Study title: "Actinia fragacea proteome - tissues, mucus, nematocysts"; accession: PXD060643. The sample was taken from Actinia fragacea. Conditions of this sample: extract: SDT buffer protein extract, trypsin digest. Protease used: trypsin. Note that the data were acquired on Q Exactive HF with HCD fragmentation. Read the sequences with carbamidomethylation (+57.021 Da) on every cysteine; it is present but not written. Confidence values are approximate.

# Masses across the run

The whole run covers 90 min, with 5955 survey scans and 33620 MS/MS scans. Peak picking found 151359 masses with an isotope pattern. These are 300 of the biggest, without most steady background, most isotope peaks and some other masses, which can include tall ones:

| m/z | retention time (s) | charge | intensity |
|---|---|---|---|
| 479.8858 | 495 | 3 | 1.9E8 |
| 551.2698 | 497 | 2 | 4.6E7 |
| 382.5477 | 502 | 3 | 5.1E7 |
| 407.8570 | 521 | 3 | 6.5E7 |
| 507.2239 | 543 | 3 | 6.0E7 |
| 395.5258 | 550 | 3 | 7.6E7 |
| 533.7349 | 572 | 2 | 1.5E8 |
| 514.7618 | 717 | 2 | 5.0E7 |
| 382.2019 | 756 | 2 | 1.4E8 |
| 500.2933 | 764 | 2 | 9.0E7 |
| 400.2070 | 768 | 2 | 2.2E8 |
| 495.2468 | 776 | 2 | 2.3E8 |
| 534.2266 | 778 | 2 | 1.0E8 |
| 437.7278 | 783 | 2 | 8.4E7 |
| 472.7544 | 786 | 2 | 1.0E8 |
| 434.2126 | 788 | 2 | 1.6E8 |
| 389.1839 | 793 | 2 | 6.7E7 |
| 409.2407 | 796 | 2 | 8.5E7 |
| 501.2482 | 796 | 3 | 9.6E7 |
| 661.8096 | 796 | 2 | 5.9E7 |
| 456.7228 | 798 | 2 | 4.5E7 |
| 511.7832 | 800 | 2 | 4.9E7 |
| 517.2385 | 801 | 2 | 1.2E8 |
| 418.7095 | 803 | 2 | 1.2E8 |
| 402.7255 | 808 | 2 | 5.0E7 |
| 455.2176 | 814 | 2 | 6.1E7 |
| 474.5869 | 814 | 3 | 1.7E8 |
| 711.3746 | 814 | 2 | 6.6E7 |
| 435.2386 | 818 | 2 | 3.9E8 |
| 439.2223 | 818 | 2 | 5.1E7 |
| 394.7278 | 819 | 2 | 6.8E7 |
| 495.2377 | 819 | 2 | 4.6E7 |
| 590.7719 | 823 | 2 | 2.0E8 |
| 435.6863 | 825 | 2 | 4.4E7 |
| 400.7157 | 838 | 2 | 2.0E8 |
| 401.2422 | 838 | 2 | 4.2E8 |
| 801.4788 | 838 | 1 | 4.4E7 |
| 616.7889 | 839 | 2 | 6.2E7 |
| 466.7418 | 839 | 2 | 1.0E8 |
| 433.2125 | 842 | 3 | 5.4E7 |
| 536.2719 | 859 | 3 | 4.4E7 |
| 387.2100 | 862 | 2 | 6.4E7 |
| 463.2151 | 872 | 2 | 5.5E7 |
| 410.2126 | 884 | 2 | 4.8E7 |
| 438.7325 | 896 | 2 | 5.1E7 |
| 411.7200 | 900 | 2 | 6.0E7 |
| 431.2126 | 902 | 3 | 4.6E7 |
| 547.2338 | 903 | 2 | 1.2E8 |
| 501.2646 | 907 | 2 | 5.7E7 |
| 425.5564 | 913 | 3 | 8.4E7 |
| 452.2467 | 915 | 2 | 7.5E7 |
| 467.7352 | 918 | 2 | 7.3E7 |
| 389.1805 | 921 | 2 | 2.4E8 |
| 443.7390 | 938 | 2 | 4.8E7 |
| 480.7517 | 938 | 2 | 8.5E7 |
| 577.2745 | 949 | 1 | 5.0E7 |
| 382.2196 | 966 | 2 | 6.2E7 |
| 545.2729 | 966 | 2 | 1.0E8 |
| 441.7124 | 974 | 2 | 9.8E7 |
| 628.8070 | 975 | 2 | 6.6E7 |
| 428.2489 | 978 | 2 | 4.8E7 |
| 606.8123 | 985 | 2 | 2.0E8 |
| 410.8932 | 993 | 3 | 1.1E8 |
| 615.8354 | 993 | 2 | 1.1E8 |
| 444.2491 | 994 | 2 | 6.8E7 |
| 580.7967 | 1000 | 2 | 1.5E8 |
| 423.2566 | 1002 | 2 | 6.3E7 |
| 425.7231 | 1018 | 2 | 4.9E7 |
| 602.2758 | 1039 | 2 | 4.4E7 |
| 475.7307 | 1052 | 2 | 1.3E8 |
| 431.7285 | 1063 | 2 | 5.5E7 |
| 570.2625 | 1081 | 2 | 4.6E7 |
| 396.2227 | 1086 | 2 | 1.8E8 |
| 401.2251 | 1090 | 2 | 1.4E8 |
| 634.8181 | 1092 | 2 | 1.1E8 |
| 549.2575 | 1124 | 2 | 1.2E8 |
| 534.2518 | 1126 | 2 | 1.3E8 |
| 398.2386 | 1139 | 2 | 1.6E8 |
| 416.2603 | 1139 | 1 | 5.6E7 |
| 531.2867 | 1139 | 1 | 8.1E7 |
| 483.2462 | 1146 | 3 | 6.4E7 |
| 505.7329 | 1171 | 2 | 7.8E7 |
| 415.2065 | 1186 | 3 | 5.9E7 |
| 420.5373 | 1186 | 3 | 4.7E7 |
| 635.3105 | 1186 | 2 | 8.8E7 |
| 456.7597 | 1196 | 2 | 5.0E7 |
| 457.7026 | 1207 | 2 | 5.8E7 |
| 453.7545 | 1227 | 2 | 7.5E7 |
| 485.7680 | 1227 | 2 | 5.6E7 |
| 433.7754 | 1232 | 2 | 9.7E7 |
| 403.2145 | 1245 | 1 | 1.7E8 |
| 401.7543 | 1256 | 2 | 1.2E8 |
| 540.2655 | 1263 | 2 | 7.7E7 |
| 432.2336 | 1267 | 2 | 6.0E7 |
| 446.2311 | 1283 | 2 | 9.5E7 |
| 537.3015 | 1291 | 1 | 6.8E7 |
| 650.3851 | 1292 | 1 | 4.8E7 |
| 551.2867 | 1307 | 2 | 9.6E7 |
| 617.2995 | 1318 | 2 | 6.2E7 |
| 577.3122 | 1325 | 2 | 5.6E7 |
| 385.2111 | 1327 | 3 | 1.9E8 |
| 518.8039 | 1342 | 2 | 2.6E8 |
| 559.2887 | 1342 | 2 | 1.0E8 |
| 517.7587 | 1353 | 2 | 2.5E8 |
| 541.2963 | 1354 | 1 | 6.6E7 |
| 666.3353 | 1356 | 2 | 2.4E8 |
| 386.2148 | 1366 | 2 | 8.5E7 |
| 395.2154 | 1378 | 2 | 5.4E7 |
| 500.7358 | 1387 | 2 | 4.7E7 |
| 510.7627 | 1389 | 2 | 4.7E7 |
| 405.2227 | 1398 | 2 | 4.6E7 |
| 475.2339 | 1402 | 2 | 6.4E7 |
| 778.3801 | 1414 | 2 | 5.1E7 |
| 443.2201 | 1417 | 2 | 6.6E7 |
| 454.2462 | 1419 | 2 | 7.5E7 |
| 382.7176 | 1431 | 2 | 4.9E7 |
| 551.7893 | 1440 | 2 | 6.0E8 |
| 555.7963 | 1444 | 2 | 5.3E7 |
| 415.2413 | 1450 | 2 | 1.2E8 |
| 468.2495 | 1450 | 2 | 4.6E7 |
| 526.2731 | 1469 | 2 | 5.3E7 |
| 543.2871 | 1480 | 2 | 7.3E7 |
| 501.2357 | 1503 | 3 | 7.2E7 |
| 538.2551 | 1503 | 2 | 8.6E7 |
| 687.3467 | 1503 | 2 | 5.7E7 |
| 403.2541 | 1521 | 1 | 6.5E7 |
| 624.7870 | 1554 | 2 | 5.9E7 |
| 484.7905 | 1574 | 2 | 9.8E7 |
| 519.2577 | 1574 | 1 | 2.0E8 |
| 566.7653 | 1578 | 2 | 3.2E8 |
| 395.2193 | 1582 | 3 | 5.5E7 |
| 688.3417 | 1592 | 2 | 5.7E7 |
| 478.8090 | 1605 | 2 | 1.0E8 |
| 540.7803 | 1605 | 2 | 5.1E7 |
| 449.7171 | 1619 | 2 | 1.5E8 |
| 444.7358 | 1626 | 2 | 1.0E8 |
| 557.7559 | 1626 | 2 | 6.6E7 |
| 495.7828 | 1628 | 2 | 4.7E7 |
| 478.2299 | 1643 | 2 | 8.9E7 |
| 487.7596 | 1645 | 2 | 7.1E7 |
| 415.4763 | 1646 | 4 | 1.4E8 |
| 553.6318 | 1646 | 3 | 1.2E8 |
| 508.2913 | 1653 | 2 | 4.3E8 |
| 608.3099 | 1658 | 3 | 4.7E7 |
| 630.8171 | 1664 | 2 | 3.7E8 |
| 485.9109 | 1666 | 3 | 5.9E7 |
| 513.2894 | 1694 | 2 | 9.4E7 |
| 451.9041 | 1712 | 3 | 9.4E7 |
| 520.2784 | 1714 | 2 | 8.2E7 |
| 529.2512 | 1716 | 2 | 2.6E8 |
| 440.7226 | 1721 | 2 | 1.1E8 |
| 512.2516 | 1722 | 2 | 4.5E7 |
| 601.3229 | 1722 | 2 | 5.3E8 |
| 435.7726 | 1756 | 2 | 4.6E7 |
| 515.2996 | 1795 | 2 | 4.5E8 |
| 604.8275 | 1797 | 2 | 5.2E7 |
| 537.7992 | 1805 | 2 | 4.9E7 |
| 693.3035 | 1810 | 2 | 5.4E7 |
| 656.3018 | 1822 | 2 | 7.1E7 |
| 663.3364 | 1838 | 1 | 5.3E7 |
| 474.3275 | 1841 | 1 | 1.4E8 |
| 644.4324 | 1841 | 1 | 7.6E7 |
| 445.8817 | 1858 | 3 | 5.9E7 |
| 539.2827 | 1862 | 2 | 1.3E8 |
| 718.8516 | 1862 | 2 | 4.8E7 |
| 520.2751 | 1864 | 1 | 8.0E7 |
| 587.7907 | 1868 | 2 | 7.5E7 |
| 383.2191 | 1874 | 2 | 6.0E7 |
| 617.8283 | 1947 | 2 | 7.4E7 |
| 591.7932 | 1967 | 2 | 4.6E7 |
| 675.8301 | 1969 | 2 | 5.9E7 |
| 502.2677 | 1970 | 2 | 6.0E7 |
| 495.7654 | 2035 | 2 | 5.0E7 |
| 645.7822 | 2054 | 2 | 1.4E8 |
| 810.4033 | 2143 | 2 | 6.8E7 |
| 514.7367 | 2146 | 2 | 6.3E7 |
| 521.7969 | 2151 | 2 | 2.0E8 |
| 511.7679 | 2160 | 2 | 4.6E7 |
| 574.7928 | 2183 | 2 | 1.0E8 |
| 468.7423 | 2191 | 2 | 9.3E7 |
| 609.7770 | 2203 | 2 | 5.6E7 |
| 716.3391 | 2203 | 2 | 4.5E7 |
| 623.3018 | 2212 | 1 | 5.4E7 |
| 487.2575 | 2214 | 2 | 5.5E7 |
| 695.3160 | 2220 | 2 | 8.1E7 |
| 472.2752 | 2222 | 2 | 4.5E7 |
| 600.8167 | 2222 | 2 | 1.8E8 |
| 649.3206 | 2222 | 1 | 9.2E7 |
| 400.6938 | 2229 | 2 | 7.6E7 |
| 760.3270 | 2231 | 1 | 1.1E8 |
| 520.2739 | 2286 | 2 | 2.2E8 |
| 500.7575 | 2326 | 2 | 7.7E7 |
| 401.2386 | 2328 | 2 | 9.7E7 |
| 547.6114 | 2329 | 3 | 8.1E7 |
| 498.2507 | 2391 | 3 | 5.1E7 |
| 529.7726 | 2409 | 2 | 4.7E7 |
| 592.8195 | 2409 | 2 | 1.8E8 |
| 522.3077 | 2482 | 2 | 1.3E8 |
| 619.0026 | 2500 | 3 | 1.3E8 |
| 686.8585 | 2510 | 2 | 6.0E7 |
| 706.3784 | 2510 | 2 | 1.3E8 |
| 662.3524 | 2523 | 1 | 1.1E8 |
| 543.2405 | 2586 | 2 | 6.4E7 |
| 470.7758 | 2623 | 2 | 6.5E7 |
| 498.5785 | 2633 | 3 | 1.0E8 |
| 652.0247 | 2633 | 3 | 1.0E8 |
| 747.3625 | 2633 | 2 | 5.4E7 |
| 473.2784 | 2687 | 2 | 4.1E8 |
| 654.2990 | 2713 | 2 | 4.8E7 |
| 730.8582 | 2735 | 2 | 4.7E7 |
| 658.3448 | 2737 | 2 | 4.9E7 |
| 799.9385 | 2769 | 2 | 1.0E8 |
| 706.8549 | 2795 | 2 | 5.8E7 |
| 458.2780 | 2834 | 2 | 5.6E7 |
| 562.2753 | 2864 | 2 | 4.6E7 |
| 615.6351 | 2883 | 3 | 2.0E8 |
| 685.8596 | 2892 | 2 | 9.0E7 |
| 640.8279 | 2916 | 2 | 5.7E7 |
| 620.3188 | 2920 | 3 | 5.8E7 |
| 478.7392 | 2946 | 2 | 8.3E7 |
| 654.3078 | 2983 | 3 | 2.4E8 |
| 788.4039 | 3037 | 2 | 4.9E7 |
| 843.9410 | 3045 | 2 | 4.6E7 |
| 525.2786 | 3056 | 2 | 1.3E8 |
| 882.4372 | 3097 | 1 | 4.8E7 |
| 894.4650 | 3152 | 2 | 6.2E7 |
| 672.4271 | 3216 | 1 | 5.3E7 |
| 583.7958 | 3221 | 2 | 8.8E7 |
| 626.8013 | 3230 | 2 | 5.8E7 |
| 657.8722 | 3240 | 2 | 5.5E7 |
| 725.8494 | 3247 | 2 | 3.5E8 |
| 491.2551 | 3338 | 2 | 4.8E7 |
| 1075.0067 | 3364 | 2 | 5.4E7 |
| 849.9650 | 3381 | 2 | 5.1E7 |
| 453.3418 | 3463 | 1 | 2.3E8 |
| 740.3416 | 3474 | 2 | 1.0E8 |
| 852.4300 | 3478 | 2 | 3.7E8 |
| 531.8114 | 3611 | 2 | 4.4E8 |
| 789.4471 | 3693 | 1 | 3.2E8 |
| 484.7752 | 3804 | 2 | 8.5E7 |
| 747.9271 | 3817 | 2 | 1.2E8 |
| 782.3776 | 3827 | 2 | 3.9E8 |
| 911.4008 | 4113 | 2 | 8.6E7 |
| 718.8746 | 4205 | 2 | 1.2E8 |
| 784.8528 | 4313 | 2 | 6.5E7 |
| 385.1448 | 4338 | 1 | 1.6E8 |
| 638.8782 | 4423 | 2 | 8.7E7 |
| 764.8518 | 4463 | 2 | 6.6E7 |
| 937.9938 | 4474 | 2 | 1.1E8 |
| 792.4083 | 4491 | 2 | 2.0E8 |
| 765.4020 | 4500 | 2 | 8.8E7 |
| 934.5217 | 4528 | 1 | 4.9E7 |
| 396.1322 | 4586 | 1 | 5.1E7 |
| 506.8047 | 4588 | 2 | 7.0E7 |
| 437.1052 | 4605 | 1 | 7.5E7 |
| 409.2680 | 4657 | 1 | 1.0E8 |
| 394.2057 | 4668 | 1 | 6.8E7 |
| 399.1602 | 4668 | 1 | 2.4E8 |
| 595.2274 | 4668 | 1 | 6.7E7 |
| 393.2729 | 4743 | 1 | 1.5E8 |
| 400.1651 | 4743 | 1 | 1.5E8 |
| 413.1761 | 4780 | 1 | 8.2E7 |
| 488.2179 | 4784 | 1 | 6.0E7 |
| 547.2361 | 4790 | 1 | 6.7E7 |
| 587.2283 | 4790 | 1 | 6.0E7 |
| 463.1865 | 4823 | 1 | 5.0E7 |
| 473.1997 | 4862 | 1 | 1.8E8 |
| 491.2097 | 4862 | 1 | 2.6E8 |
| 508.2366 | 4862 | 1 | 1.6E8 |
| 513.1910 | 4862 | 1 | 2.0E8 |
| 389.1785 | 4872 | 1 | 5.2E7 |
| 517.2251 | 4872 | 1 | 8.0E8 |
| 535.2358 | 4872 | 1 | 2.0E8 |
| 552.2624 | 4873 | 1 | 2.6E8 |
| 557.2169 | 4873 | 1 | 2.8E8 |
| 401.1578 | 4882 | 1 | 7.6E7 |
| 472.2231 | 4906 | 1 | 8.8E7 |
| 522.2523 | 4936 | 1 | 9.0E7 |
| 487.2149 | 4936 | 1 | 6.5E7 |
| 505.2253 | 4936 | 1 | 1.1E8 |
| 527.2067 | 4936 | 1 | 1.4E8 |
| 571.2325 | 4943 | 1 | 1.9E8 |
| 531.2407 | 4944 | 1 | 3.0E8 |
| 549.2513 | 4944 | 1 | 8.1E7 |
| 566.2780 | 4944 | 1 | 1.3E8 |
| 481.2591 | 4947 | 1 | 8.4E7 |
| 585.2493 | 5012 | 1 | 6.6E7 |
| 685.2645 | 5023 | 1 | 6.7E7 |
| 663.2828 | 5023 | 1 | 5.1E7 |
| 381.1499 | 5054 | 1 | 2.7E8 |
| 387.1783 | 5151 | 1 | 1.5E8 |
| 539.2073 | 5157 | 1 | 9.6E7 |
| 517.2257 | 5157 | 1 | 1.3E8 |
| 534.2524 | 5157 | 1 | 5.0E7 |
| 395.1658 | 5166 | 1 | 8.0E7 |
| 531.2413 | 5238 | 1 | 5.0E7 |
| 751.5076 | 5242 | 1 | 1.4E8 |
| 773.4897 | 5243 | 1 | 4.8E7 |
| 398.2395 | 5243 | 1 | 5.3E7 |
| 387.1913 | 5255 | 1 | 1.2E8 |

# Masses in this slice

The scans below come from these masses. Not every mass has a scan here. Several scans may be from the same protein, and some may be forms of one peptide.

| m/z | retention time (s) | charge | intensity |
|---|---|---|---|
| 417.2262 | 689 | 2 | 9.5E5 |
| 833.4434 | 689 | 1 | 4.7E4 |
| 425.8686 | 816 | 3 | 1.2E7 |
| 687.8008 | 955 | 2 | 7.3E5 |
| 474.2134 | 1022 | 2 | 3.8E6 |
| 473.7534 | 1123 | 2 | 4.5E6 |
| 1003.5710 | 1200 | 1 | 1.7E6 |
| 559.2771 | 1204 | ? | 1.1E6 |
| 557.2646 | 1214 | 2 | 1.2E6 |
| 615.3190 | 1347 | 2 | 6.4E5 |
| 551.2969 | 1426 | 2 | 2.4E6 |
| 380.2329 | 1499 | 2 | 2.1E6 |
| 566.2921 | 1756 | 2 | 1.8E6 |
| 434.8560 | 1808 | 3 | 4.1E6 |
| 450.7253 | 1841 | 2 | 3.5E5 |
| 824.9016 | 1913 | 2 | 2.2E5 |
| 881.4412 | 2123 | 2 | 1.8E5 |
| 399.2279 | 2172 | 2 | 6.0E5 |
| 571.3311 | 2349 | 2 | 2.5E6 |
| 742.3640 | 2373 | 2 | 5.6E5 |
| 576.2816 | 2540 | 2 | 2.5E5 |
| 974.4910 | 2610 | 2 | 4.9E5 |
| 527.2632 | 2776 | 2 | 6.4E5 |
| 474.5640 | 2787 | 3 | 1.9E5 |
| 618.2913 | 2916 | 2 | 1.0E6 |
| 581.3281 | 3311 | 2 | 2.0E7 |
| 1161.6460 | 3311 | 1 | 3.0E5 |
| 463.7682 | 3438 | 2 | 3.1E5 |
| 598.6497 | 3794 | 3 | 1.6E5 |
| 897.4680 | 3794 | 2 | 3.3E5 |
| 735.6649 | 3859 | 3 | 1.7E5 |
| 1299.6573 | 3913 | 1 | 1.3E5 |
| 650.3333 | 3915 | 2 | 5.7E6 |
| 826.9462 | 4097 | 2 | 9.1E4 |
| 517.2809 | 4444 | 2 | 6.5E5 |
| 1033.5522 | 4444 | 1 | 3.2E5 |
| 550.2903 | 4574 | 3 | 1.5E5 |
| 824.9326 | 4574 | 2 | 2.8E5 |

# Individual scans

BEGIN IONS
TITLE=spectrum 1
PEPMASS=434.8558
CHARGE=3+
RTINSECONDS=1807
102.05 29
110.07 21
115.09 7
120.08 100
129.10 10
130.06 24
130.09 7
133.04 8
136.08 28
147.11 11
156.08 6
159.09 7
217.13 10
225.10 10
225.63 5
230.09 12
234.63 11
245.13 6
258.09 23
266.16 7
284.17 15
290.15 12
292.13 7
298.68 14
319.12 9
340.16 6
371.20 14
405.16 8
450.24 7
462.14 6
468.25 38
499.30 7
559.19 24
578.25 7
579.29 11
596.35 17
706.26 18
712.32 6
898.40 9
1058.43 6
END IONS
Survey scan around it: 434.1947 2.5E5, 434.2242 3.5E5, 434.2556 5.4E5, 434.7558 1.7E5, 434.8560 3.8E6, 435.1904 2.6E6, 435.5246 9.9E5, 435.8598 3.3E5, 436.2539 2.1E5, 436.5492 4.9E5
Likeliest peptide: FPCWDEPSHK
Reliability: 0.99
Ion assignments:
102.05 → imm. E
110.07 → imm. H
120.08 → imm. F
129.10 → y1-H2O
130.09 → y1-NH3
133.04 → imm. C(cam)
147.11 → y1
159.09 → imm. W
217.13 → a2
225.10 → SH internal
225.63 → y4-H2O^2
230.09 → PC-CO internal
234.63 → y4^2
245.13 → b2
258.09 → PC internal
266.16 → y2-H2O
284.17 → y2
290.15 → y5-H2O^2
371.20 → y3
405.16 → b3
450.24 → y4-H2O
462.14 → CWD internal
468.25 → y4
559.19 → PCWD internal
578.25 → y9^2
579.29 → y5-H2O
706.26 → b5
712.32 → y6
898.40 → y7
1058.43 → y8

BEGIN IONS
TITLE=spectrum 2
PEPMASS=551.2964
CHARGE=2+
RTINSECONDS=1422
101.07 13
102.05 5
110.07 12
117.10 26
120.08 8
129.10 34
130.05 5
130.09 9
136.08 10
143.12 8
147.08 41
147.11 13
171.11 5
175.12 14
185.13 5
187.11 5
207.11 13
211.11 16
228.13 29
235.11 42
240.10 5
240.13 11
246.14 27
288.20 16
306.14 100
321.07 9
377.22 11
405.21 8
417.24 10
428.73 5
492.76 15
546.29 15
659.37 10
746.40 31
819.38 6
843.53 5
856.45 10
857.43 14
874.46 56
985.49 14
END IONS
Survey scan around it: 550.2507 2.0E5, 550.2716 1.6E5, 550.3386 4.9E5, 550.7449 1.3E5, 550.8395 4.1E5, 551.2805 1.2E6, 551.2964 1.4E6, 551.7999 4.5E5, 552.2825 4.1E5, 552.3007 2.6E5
Likeliest peptide: VQQSLEEIR
Reliability: 0.99
Ion assignments:
101.07 → imm. Q
102.05 → imm. E
175.12 → y1
211.11 → b2-NH3
228.13 → b2
288.20 → y2
417.24 → y3
428.73 → y7-H2O^2
492.76 → y8-H2O^2
546.29 → y4
659.37 → y5
746.40 → y6
856.45 → y7-H2O
857.43 → y7-NH3
874.46 → y7
985.49 → y8-NH3

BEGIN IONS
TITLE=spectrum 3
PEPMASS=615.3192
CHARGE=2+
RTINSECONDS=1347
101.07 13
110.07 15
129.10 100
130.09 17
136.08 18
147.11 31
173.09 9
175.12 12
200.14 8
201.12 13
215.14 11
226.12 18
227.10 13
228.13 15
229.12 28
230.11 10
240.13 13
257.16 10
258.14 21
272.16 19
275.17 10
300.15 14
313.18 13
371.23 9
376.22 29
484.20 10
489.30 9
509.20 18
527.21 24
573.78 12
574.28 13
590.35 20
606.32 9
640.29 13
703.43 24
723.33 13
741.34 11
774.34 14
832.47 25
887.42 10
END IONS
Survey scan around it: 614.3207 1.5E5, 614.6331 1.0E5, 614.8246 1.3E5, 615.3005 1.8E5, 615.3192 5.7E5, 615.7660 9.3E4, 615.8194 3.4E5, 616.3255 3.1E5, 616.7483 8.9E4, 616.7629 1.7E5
Likeliest peptide: GN(-17.03)DKELTITQK
Reliability: 0.70
Ion assignments:
101.07 → imm. Q
129.10 → y1-H2O
130.09 → y1-NH3
147.11 → y1
257.16 → y2-H2O
258.14 → y2-NH3
275.17 → y2
371.23 → KEL internal
376.22 → y3
489.30 → y4
509.20 → b5-H2O
527.21 → b5
590.35 → y5
606.32 → prec-H2O^2
640.29 → b6
703.43 → y6
723.33 → b7-H2O
741.34 → b7
832.47 → y7

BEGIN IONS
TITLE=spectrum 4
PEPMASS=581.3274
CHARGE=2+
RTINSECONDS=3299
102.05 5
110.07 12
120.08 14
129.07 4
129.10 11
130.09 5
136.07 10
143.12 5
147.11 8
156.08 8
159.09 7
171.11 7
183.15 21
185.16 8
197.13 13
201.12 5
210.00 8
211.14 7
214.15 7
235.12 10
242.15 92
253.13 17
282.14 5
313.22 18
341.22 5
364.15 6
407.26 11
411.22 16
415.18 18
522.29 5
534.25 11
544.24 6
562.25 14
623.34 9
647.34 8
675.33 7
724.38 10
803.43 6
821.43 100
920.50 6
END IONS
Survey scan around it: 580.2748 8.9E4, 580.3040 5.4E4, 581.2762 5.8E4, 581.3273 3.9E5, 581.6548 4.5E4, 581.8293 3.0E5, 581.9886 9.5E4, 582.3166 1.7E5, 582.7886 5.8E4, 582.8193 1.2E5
Likeliest peptide: AGLVPTTDFLK
Reliability: 0.99
Ion assignments:
120.08 → imm. F
129.07 → b2
129.10 → y1-H2O
130.09 → y1-NH3
143.12 → GL-CO internal
147.11 → y1
171.11 → GL internal
197.13 → VP internal
214.15 → a3
242.15 → b3
313.22 → a4
341.22 → b4
364.15 → TDF internal
407.26 → y3
411.22 → y7^2
415.18 → PTTD internal
522.29 → y4
562.25 → PTTDF internal
623.34 → y5
675.33 → PTTDFL internal
724.38 → y6
803.43 → y7-H2O
821.43 → y7
920.50 → y8

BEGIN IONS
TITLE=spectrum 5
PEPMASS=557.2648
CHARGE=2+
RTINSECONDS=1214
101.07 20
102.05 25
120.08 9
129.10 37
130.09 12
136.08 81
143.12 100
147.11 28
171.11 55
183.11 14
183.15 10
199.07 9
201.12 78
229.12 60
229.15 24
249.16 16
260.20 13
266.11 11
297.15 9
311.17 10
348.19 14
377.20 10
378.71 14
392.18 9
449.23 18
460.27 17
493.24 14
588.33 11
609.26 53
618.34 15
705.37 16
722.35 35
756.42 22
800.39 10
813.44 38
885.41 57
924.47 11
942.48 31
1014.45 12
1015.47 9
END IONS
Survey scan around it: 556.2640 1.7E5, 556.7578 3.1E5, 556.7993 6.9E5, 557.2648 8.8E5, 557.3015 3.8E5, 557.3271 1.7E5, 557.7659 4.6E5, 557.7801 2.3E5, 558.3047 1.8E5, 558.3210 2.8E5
Likeliest peptide: VEYLCTNSK
Reliability: 0.99
Ion assignments:
102.05 → imm. E
129.10 → y1-H2O
130.09 → y1-NH3
136.08 → imm. Y
147.11 → y1
201.12 → a2
229.12 → b2
348.19 → y3
392.18 → b3
449.23 → y4
609.26 → y5
722.35 → y6
885.41 → y7
1014.45 → y8

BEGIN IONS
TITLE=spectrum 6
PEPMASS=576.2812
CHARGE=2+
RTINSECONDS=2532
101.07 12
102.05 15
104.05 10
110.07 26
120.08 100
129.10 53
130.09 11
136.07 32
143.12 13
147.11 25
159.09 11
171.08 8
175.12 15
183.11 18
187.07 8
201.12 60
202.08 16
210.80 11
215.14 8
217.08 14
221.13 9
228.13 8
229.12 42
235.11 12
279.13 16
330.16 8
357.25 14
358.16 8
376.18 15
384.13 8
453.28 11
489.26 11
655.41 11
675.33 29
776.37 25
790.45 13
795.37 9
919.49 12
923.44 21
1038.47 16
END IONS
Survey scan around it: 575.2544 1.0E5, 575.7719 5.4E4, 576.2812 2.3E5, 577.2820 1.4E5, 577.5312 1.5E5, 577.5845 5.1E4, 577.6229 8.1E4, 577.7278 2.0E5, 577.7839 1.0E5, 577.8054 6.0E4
Likeliest peptide: LDFTGELNDK
Reliability: 0.99
Ion assignments:
102.05 → imm. E
120.08 → imm. F
129.10 → y1-H2O
130.09 → y1-NH3
147.11 → y1
187.07 → GE internal
201.12 → a2
228.13 → LN internal
229.12 → b2
376.18 → b3
489.26 → y4
675.33 → y6
776.37 → b7
923.44 → y8
1038.47 → y9

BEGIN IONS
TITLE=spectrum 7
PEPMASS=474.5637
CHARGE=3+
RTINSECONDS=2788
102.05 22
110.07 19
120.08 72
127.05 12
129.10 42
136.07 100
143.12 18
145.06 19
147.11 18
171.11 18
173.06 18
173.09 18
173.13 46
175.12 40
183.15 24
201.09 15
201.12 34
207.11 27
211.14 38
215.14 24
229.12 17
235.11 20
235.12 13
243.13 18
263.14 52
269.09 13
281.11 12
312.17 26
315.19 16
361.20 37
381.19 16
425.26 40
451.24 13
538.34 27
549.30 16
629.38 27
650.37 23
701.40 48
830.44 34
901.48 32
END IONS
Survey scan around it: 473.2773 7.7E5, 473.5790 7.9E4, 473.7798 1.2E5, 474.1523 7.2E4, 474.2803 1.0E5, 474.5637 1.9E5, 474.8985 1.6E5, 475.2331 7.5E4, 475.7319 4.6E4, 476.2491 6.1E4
Likeliest peptide: DGNAYAEYLLHR
Reliability: 0.99
Ion assignments:
102.05 → imm. E
110.07 → imm. H
136.07 → imm. Y
145.06 → a2
173.06 → b2
175.12 → y1
269.09 → b3-H2O
312.17 → y2
425.26 → y3
451.24 → y7^2
538.34 → y4
701.40 → y5
830.44 → y6
901.48 → y7

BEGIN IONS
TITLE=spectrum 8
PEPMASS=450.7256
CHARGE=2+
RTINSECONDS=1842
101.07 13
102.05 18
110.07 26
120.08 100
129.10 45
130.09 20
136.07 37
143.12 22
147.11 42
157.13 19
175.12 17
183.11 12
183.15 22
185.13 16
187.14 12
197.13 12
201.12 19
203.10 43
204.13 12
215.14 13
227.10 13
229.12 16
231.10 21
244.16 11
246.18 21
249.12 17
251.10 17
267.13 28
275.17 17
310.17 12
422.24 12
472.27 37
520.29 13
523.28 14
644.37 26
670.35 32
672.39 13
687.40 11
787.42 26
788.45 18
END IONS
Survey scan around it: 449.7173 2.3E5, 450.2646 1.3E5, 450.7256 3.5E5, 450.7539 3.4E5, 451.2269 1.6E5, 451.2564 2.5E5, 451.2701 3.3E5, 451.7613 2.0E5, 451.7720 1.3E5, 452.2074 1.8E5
Likeliest peptide: TEFTFAGK
Reliability: 0.99
Ion assignments:
102.05 → imm. E
120.08 → imm. F
129.10 → y1-H2O
130.09 → y1-NH3
147.11 → y1
203.10 → a2
204.13 → y2
231.10 → b2
275.17 → y3
422.24 → y4
523.28 → y5
670.35 → y6

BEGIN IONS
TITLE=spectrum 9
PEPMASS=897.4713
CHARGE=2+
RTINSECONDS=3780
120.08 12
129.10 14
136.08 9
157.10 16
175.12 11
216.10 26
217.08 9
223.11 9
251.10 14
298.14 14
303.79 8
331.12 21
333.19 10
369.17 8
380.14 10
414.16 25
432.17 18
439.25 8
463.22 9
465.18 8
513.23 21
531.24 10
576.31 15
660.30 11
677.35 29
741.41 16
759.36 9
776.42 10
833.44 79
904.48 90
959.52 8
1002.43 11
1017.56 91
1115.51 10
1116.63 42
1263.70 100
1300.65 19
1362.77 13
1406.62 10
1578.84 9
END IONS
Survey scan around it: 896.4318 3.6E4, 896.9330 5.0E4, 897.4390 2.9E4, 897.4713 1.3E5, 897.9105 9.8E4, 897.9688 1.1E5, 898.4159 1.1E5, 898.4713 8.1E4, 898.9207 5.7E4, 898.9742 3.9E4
Likeliest peptide: SQDTVFVIAGVTGSVTGR
Reliability: 0.99
Ion assignments:
120.08 → imm. F
129.10 → GV-CO internal
157.10 → GV internal
175.12 → y1
216.10 → b2
217.08 → DT internal
331.12 → b3
333.19 → y3
414.16 → b4-H2O
432.17 → b4
463.22 → DTVF internal
513.23 → b5-H2O
531.24 → b5
576.31 → y6
660.30 → b6-H2O
677.35 → y7
759.36 → b7-H2O
776.42 → y8
833.44 → y9
904.48 → y10
1017.56 → y11
1116.63 → y12
1263.70 → y13
1362.77 → y14
1578.84 → y16

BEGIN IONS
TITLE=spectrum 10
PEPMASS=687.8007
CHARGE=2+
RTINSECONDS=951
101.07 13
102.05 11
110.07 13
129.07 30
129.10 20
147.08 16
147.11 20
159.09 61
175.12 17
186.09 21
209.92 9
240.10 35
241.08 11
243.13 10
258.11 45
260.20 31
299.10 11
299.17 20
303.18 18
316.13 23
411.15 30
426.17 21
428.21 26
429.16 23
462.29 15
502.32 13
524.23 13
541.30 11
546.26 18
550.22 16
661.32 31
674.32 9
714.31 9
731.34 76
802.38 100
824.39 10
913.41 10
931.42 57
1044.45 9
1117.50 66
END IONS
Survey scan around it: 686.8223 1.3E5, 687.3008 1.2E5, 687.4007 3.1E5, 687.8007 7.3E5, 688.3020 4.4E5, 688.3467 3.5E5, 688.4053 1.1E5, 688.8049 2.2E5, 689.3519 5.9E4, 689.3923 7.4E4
Likeliest peptide: TTQCSGTIM(+15.99)TMK
Reliability: 0.25
Other contenders: TTQCSGTIMTM(+15.99)K (prob. 0.15)
Ion assignments, assuming the first:
101.07 → imm. Q
129.10 → y1-H2O
147.11 → y1
1044.45 → y9

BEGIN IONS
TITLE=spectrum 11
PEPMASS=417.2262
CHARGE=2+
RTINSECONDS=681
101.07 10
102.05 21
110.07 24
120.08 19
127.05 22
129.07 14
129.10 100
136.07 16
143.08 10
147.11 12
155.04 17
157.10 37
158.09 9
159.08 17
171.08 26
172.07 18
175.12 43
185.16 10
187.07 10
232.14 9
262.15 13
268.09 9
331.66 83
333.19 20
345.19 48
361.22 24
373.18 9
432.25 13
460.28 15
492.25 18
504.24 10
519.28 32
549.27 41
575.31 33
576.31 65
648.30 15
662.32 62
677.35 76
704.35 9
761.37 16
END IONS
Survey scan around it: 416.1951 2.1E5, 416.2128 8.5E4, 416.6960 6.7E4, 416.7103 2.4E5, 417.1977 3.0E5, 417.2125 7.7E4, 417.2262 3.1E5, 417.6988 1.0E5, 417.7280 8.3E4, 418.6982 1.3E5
Against scan 9, the neutral mass is about 960.49 Da lighter. Shared peaks include scan 9's y1, y3, y6 and y7.
Likeliest peptide: GVTGSVTGR
Reliability: 0.99
Ion assignments:
129.10 → a2
157.10 → b2
158.09 → y1-NH3
175.12 → y1
232.14 → y2
333.19 → y3
432.25 → y4
519.28 → y5
576.31 → y6
677.35 → y7

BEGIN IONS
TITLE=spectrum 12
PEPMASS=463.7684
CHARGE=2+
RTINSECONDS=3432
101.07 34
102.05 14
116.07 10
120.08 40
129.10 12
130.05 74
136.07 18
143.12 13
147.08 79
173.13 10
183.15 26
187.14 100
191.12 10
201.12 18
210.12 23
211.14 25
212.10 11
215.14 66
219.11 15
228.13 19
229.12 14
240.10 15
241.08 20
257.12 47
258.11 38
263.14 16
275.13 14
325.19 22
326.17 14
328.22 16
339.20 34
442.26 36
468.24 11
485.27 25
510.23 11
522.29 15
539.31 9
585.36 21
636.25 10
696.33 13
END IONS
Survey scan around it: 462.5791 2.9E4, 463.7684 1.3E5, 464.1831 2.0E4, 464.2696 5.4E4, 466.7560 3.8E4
Likeliest peptide: TLLNPLQQ
Reliability: 0.99
Ion assignments:
101.07 → imm. Q
130.05 → y1-NH3
147.08 → y1
183.15 → PL-CO internal
187.14 → a2
211.14 → PL internal
212.10 → NP internal
215.14 → b2
228.13 → LN internal
257.12 → y2-H2O
258.11 → y2-NH3
275.13 → y2
325.19 → LNP internal
328.22 → b3
339.20 → PLQ internal
442.26 → b4
468.24 → y4-NH3
485.27 → y4
522.29 → b5-NH3
539.31 → b5

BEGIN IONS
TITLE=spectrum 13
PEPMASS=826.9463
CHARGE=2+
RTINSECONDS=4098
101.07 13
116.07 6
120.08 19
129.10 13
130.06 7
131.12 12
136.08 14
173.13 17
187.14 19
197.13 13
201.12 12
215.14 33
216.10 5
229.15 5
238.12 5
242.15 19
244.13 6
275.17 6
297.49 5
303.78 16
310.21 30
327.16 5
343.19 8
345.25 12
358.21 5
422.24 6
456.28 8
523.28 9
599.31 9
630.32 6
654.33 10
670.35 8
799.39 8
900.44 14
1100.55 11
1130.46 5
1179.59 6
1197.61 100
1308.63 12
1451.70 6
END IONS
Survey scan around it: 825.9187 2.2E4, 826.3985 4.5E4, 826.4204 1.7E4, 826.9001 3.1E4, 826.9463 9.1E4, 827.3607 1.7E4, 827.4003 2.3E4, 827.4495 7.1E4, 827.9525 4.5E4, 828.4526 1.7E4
Compared with scan 8, the neutral mass is about 752.44 Da heavier. Shared peaks include scan 8's y3, y4, y5 and y6.
Likeliest peptide: LTLQPSLTEFTFAGK
Reliability: 0.99
Ion assignments:
101.07 → imm. Q
120.08 → imm. F
129.10 → y1-H2O
173.13 → SL-CO internal
187.14 → a2
197.13 → b2-H2O
201.12 → SL internal
215.14 → b2
242.15 → LQ internal
275.17 → y3
310.21 → b3-H2O
343.19 → TLQ internal
422.24 → y4
456.28 → b4
523.28 → y5
599.31 → y11^2
654.33 → y12-H2O^2
670.35 → y6
799.39 → y7
900.44 → y8
1100.55 → y10
1179.59 → y11-H2O
1197.61 → y11
1308.63 → y12-NH3

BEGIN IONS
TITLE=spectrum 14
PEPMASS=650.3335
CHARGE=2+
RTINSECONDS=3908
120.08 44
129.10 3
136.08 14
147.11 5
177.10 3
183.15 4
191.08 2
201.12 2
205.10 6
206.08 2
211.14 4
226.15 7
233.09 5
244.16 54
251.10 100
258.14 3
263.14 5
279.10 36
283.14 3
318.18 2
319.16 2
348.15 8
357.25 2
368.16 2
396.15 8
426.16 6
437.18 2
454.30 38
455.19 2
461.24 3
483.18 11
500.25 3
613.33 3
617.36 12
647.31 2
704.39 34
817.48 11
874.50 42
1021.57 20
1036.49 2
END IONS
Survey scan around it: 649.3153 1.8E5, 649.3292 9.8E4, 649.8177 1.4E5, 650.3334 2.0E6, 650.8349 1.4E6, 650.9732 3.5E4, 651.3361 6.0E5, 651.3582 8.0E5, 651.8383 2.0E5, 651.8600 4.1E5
Likeliest peptide: DYFGISYPLPK
Reliability: 0.99
Ion assignments:
120.08 → imm. F
129.10 → y1-H2O
136.08 → imm. Y
147.11 → y1
177.10 → FG-CO internal
183.15 → PL-CO internal
201.12 → IS internal
205.10 → FG internal
211.14 → PL internal
226.15 → y2-H2O
244.16 → y2
251.10 → a2
258.14 → GIS internal
279.10 → b2
318.18 → FGI internal
348.15 → SYP internal
357.25 → y3
368.16 → YFG internal
426.16 → b3
454.30 → y4
455.19 → a4
461.24 → ISYP internal
483.18 → b4
617.36 → y5
704.39 → y6
817.48 → y7
874.50 → y8
1021.57 → y9

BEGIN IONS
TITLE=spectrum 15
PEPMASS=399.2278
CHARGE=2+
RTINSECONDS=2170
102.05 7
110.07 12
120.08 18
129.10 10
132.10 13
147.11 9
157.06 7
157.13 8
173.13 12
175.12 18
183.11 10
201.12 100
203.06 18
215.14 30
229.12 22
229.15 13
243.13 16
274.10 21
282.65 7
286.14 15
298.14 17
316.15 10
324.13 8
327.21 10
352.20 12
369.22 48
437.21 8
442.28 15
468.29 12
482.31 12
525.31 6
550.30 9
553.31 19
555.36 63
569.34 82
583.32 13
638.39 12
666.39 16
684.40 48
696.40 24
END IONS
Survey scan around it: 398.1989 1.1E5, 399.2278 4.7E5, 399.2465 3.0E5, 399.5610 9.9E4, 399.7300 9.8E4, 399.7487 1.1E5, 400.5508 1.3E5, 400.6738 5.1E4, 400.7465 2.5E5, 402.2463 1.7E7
Likeliest peptide: DLSLPPR
Reliability: 0.85
Ion assignments:
175.12 → y1
201.12 → a2
229.12 → b2
298.14 → b3-H2O
316.15 → b3
352.20 → y3-NH3
369.22 → y3
482.31 → y4
569.34 → y5

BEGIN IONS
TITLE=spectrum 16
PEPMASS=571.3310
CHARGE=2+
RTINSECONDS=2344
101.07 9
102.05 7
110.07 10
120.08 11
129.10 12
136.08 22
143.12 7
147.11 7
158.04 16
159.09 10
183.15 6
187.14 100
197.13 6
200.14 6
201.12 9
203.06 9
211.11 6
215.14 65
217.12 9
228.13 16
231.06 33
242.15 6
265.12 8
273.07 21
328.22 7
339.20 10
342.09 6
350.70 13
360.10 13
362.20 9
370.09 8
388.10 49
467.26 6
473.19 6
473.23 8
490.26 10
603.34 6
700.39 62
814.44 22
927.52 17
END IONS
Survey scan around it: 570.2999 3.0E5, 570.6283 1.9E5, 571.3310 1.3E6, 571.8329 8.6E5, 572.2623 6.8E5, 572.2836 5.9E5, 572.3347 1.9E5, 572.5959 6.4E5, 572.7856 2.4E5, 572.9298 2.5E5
Relative to scan 12, the neutral mass is about 215.13 Da heavier. Shared peaks include that scan's b2 and b3. Shifted by that mass: that scan's y1 to 362.20 (y3 here), y2 to 490.26 (y4 here), y4 to 700.39 (y6 here).
Likeliest peptide: TLLNPLQQSK
Reliability: 0.99
Ion assignments:
101.07 → imm. Q
129.10 → y1-H2O
147.11 → y1
187.14 → a2
197.13 → b2-H2O
200.14 → LN-CO internal
215.14 → b2
217.12 → y2-NH3
228.13 → LN internal
242.15 → LQ internal
328.22 → b3
339.20 → PLQ internal
350.70 → y6^2
362.20 → y3
467.26 → PLQQ internal
473.23 → y4-NH3
490.26 → y4
603.34 → y5
700.39 → y6
814.44 → y7
927.52 → y8

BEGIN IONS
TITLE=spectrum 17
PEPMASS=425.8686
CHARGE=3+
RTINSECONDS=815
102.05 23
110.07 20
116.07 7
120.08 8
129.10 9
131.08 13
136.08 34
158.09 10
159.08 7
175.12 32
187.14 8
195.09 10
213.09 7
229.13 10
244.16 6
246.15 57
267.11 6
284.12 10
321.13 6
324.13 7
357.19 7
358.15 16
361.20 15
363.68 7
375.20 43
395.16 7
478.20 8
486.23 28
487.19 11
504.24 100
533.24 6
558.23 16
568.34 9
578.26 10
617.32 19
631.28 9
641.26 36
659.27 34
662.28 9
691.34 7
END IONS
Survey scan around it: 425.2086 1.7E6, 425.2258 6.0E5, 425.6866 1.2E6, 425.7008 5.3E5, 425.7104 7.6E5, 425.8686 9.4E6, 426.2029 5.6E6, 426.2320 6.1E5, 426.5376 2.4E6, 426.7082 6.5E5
Likeliest peptide: unassigned

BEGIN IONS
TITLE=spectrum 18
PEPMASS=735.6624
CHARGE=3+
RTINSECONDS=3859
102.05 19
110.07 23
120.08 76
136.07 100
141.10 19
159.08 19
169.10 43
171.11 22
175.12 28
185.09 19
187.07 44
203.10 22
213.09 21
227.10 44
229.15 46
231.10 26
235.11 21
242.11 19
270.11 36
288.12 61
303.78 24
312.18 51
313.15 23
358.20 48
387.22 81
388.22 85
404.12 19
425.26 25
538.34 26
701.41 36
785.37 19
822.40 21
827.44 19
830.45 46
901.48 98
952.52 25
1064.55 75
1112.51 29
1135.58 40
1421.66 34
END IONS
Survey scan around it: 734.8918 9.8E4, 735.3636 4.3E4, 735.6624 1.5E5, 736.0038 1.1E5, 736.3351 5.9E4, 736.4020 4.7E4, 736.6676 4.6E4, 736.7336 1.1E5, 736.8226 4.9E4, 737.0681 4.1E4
Relative to scan 7, this peptide measures about 783.30 Da heavier. Recurring here: scan 7's y1, y2, y3, y4, y5, y6 and y7.
Likeliest peptide: ADTEGYFDGNAYAEYLLHR
Reliability: 0.99
Ion assignments:
102.05 → imm. E
110.07 → imm. H
120.08 → imm. F
136.07 → imm. Y
159.08 → a2
175.12 → y1
187.07 → b2
203.10 → TE-CO internal
213.09 → TE-H2O internal
231.10 → TE internal
235.11 → AY internal
270.11 → b3-H2O
288.12 → b3
312.18 → y2
425.26 → y3
538.34 → y4
701.41 → y5
830.45 → y6
901.48 → y7
1064.55 → y8
1135.58 → y9
1421.66 → y12

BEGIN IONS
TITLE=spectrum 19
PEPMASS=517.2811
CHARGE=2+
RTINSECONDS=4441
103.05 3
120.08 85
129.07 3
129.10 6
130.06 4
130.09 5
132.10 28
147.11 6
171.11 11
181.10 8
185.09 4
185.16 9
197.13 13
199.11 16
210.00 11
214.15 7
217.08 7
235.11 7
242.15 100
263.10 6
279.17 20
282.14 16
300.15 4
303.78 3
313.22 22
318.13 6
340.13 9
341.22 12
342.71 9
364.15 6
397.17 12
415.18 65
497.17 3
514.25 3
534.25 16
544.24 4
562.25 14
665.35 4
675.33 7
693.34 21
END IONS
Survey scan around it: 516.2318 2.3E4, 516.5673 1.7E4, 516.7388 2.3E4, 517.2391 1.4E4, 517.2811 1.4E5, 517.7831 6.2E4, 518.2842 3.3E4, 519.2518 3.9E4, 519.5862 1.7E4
Against scan 4, this peptide measures about 128.09 Da lighter. Recurring here: scan 4's b2, b3 and b4. Shifted by that mass: scan 4's y3 to 279.17 (y2 here), y7 to 693.34 (y6 here).
Likeliest peptide: AGLVPTTDFL
Reliability: 0.99
Ion assignments:
120.08 → imm. F
129.07 → b2
132.10 → y1
171.11 → GL internal
181.10 → PT-H2O internal
197.13 → VP internal
199.11 → PT internal
214.15 → a3
217.08 → TD internal
235.11 → DF-CO internal
242.15 → b3
263.10 → DF internal
279.17 → y2
282.14 → PTT-H2O internal
300.15 → PTT internal
313.22 → a4
318.13 → TTD internal
341.22 → b4
364.15 → TDF internal
415.18 → PTTD internal
562.25 → PTTDF internal
675.33 → y6-H2O
693.34 → y6

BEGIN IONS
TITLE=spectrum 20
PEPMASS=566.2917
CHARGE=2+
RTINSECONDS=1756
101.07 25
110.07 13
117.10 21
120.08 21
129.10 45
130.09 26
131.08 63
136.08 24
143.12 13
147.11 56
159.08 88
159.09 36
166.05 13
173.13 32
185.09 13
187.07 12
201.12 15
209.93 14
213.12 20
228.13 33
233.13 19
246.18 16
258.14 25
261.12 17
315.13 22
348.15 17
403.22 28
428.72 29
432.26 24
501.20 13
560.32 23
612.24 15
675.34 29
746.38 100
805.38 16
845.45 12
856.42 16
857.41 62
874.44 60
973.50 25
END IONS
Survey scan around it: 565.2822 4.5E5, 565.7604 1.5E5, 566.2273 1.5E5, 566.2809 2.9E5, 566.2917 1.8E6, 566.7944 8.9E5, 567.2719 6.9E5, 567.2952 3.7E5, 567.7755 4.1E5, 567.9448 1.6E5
Likeliest peptide: SAVQADQWVK
Reliability: 0.99
Ion assignments:
101.07 → imm. Q
129.10 → y1-H2O
130.09 → y1-NH3
131.08 → a2
147.11 → y1
159.08 → b2
159.09 → imm. W
187.07 → AD internal
228.13 → VQ internal
246.18 → y2
258.14 → b3
315.13 → QAD internal
428.72 → y7-H2O^2
432.26 → y3
501.20 → ADQW internal
560.32 → y4
675.34 → y5
746.38 → y6
856.42 → y7-H2O
857.41 → y7-NH3
874.44 → y7
973.50 → y8

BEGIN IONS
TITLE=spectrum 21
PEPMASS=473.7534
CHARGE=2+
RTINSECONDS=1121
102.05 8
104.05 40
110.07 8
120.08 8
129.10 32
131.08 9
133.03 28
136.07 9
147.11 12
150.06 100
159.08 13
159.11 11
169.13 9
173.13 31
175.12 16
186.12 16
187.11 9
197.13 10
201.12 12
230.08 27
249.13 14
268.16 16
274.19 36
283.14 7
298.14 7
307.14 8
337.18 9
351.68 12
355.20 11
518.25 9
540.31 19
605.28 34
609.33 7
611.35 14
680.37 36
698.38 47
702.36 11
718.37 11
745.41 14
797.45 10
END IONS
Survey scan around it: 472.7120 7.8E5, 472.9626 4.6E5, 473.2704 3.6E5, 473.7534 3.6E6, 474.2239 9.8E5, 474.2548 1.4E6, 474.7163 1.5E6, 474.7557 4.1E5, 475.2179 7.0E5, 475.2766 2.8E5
Likeliest peptide: ASGKPVASVM
Reliability: 0.99
Ion assignments:
104.05 → imm. M
131.08 → a2
150.06 → y1
159.08 → b2
159.11 → SV-CO internal
169.13 → PV-CO internal
186.12 → GK internal
187.11 → SV internal
197.13 → PV internal
249.13 → y2
268.16 → PVA internal
355.20 → PVAS internal
540.31 → b6
611.35 → b7
680.37 → b8-H2O
698.38 → b8
797.45 → b9

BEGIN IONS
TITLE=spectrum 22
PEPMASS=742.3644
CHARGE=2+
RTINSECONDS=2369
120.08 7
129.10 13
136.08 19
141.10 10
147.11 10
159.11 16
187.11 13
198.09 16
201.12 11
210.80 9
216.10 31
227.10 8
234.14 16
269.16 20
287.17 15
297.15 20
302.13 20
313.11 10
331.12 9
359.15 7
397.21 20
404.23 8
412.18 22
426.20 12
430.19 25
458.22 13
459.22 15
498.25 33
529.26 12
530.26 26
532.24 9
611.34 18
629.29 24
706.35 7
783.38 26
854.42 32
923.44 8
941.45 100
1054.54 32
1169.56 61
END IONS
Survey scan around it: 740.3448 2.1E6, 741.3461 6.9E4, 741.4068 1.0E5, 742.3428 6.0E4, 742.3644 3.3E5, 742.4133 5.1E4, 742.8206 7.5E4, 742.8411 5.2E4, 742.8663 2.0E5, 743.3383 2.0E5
Likeliest peptide: AGSVDISAGDITYSK
Reliability: 0.99
Ion assignments:
129.10 → y1-H2O
136.08 → imm. Y
147.11 → y1
159.11 → SV-CO internal
187.11 → SV internal
198.09 → b3-H2O
201.12 → IS internal
216.10 → b3
234.14 → y2
297.15 → b4-H2O
302.13 → SVD internal
331.12 → SAGD internal
359.15 → GSVD internal
397.21 → y3
412.18 → b5-H2O
430.19 → b5
498.25 → y4
611.34 → y5
783.38 → y7
854.42 → y8
923.44 → y9-H2O
941.45 → y9
1054.54 → y10
1169.56 → y11

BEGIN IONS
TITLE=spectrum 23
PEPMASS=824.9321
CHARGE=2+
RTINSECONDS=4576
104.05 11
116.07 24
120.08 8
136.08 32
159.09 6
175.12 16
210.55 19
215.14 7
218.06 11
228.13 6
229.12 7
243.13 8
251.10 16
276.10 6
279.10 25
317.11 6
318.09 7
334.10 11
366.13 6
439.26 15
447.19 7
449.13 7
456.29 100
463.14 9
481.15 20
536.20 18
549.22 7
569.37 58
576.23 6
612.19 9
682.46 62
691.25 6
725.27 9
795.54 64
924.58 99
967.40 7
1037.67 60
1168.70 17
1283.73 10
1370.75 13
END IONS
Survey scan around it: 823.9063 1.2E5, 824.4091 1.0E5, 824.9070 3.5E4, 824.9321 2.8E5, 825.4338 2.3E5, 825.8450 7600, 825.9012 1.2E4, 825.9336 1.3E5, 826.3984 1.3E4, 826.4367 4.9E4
Likeliest peptide: YDSDMLELLLPAIR
Reliability: 0.99
Ion assignments:
104.05 → imm. M
136.08 → imm. Y
175.12 → y1
215.14 → LE-CO internal
243.13 → LE internal
251.10 → a2
279.10 → b2
318.09 → DSD internal
334.10 → SDM internal
366.13 → b3
439.26 → y4-NH3
447.19 → SDML internal
449.13 → DSDM internal
456.29 → y4
463.14 → b4-H2O
481.15 → b4
569.37 → y5
612.19 → b5
682.46 → y6
725.27 → b6
795.54 → y7
924.58 → y8
967.40 → b8
1037.67 → y9
1168.70 → y10
1283.73 → y11
1370.75 → y12

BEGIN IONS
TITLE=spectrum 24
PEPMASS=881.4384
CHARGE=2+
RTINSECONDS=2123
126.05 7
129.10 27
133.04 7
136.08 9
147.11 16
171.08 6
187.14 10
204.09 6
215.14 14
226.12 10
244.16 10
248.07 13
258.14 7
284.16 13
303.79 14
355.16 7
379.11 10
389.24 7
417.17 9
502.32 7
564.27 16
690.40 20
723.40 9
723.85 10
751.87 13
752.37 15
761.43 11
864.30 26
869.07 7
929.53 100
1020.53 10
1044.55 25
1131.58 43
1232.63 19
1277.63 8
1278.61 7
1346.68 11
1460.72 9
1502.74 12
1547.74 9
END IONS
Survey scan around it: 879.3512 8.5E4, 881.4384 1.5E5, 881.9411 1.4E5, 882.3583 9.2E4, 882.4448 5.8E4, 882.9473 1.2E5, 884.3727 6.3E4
Likeliest peptide: ITSNNTSDPAASTLLEK
Reliability: 0.90
Ion assignments:
129.10 → y1-H2O
147.11 → y1
187.14 → a2
215.14 → b2
258.14 → y2-H2O
284.16 → b3-H2O
355.16 → DPAA internal
389.24 → y3
417.17 → TSNN internal
502.32 → y4
690.40 → y6
761.43 → y7
929.53 → y9
1044.55 → y10
1131.58 → y11
1232.63 → y12
1346.68 → y13
1460.72 → y14
1547.74 → y15

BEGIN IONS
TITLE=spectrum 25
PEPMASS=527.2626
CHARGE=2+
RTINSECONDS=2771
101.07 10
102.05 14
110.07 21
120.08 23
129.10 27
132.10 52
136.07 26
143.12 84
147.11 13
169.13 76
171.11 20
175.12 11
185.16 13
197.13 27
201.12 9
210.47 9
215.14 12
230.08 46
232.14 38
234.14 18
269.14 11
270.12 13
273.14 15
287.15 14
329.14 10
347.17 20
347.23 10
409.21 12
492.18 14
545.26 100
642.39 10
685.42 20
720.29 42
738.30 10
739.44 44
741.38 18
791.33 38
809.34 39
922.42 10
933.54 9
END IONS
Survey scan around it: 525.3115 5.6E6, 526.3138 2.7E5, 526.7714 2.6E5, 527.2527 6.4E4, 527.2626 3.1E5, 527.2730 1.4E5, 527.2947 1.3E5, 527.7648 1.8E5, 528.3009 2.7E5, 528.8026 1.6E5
Likeliest peptide: EGEGHLDALL
Reliability: 0.70
Ion assignments:
102.05 → a1
110.07 → imm. H
132.10 → y1
492.18 → b5-H2O
720.29 → b7-H2O
738.30 → b7
791.33 → b8-H2O
809.34 → b8
922.42 → b9

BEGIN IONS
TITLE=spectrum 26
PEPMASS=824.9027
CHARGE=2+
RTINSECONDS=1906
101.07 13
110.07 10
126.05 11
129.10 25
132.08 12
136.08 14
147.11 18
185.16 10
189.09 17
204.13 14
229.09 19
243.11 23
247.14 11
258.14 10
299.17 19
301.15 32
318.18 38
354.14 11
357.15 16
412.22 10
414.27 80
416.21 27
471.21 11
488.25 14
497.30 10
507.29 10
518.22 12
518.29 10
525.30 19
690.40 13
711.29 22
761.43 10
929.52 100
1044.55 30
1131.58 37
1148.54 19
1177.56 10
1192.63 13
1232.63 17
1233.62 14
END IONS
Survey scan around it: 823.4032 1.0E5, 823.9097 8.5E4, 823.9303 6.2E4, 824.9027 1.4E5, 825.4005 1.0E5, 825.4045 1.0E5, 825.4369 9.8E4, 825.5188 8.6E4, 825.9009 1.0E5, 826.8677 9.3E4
Against scan 24, this peptide measures about 113.07 Da lighter. Recurring here: scan 24's y1, y6, y7, y9, y10, y11 and y12.
Likeliest peptide: TSNNTSDPAASTLLEK
Reliability: 0.99
Ion assignments:
129.10 → y1-H2O
147.11 → y1
189.09 → b2
258.14 → y2-H2O
518.22 → b5
690.40 → y6
761.43 → y7
929.52 → y9
1044.55 → y10
1131.58 → y11
1232.63 → y12

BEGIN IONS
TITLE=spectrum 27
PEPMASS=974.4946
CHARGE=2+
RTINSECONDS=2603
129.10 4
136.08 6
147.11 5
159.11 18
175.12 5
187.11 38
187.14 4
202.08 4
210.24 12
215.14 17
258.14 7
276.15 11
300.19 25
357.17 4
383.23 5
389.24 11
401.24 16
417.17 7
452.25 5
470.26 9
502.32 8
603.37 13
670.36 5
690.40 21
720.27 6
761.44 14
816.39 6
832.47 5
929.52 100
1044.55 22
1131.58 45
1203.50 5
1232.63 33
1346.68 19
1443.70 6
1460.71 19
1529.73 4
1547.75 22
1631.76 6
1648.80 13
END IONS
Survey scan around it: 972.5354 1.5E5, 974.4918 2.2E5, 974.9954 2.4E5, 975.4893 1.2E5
Relative to scan 24, the neutral mass is about 186.11 Da heavier. Recurring here: scan 24's y7, y9, y10, y11, y12, y13, y14 and y15.
Likeliest peptide: SVITSNNTSDPAASTLLEK
Reliability: 0.99
Ion assignments:
129.10 → y1-H2O
147.11 → y1
159.11 → a2
187.11 → b2
187.14 → IT-CO internal
202.08 → SN internal
215.14 → IT internal
258.14 → y2-H2O
276.15 → y2
300.19 → b3
383.23 → b4-H2O
389.24 → y3
401.24 → b4
417.17 → TSNN internal
470.26 → b5-H2O
502.32 → y4
603.37 → y5
690.40 → y6
761.44 → y7
816.39 → y16-NH3^2
832.47 → y8
929.52 → y9
1044.55 → y10
1131.58 → y11
1232.63 → y12
1346.68 → y13
1443.70 → y14-NH3
1460.71 → y14
1529.73 → y15-H2O
1547.75 → y15
1631.76 → y16-NH3
1648.80 → y16

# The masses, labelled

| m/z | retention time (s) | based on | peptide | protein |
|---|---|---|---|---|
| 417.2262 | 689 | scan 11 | GVTGSVTGR | Aminopeptidase (A0A6P8J852) |
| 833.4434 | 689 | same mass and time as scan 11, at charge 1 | GVTGSVTGR | Aminopeptidase (A0A6P8J852) |
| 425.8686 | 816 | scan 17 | no label | - |
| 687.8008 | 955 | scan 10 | TTQCSGTIM(+15.99)TMK (only a guess) | EGF and laminin G domain-containing protein-like (A0A6P8HRT5), if the peptide is right |
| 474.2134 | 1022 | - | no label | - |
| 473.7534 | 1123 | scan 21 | ASGKPVASVM | Aminopeptidase (A0A6P8J852) |
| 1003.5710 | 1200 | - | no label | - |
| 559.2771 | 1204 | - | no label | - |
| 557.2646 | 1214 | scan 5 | VEYLCTNSK | EGF and laminin G domain-containing protein-like (A0A6P8HRT5) |
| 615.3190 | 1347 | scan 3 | GN(-17.03)DKELTITQK (uncertain) | Aminopeptidase (A0A6P8J852), if the peptide is right |
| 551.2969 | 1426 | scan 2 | VQQSLEEIR | Aminopeptidase (A0A6P8J852) |
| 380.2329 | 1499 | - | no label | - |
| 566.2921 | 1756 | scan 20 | SAVQADQWVK | Aminopeptidase (A0A6P8J852) |
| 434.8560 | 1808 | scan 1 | FPCWDEPSHK | Aminopeptidase (A0A6P8J852) |
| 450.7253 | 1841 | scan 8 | TEFTFAGK | Aminopeptidase (A0A6P8J852) |
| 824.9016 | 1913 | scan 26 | TSNNTSDPAASTLLEK | Aminopeptidase (A0A6P8J852) |
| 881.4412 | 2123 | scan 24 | ITSNNTSDPAASTLLEK | Aminopeptidase (A0A6P8J852) |
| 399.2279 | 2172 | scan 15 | DLSLPPR | Aminopeptidase (A0A6P8J852) |
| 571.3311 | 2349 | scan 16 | TLLNPLQQSK | EGF and laminin G domain-containing protein-like (A0A6P8HRT5) |
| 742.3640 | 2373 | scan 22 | AGSVDISAGDITYSK | Aminopeptidase (A0A6P8J852) |
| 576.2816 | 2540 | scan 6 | LDFTGELNDK | Aminopeptidase (A0A6P8J852) |
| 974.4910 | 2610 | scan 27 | SVITSNNTSDPAASTLLEK | Aminopeptidase (A0A6P8J852) |
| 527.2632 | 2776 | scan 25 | EGEGHLDALL (uncertain) | Aminopeptidase (A0A6P8J852), if the peptide is right |
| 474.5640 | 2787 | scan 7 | DGNAYAEYLLHR | EGF and laminin G domain-containing protein-like (A0A6P8HRT5) |
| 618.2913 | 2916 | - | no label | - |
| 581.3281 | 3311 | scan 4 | AGLVPTTDFLK | Aminopeptidase (A0A6P8J852) |
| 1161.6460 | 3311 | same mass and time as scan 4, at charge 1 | AGLVPTTDFLK | Aminopeptidase (A0A6P8J852) |
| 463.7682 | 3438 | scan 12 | TLLNPLQQ | EGF and laminin G domain-containing protein-like (A0A6P8HRT5) |
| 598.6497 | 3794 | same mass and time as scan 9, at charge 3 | SQDTVFVIAGVTGSVTGR | Aminopeptidase (A0A6P8J852) |
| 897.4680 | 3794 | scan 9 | SQDTVFVIAGVTGSVTGR | Aminopeptidase (A0A6P8J852) |
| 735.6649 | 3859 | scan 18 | ADTEGYFDGNAYAEYLLHR | EGF and laminin G domain-containing protein-like (A0A6P8HRT5) |
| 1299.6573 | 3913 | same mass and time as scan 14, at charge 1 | DYFGISYPLPK | Aminopeptidase (A0A6P8J852) |
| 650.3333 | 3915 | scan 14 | DYFGISYPLPK | Aminopeptidase (A0A6P8J852) |
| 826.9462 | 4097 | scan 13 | LTLQPSLTEFTFAGK | Aminopeptidase (A0A6P8J852) |
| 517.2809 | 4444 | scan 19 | AGLVPTTDFL | Aminopeptidase (A0A6P8J852) |
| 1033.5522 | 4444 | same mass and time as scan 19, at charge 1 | AGLVPTTDFL | Aminopeptidase (A0A6P8J852) |
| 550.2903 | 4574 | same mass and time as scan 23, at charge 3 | YDSDMLELLLPAIR | Aminopeptidase (A0A6P8J852) |
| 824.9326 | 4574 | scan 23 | YDSDMLELLLPAIR | Aminopeptidase (A0A6P8J852) |

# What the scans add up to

- Scans 1, 2, 4, 6, 8, 9, 11, 13, 14, 15, 19, 20, 21, 22, 23, 24, 26 and 27: 18 peptides of Aminopeptidase (LOC116307796, A0A6P8J852, Actinia tenebrosa). These scans cover residues 65-79, 109-123, 145-154, 186-195, 292-302, 483-492, 542-560, 568-577, 590-610, 625-635, 803-820 and 880-888 of its 910 residues. Scans 3 and 25 may belong here too.
- Scans 5, 7, 12, 16 and 18: 5 peptides of EGF and laminin G domain-containing protein-like (LOC116295432, A0A6P8HRT5, Actinia tenebrosa). These scans cover residues 22-40, 526-534 and 755-764 of its 1158 residues. Scan 10 may belong here too.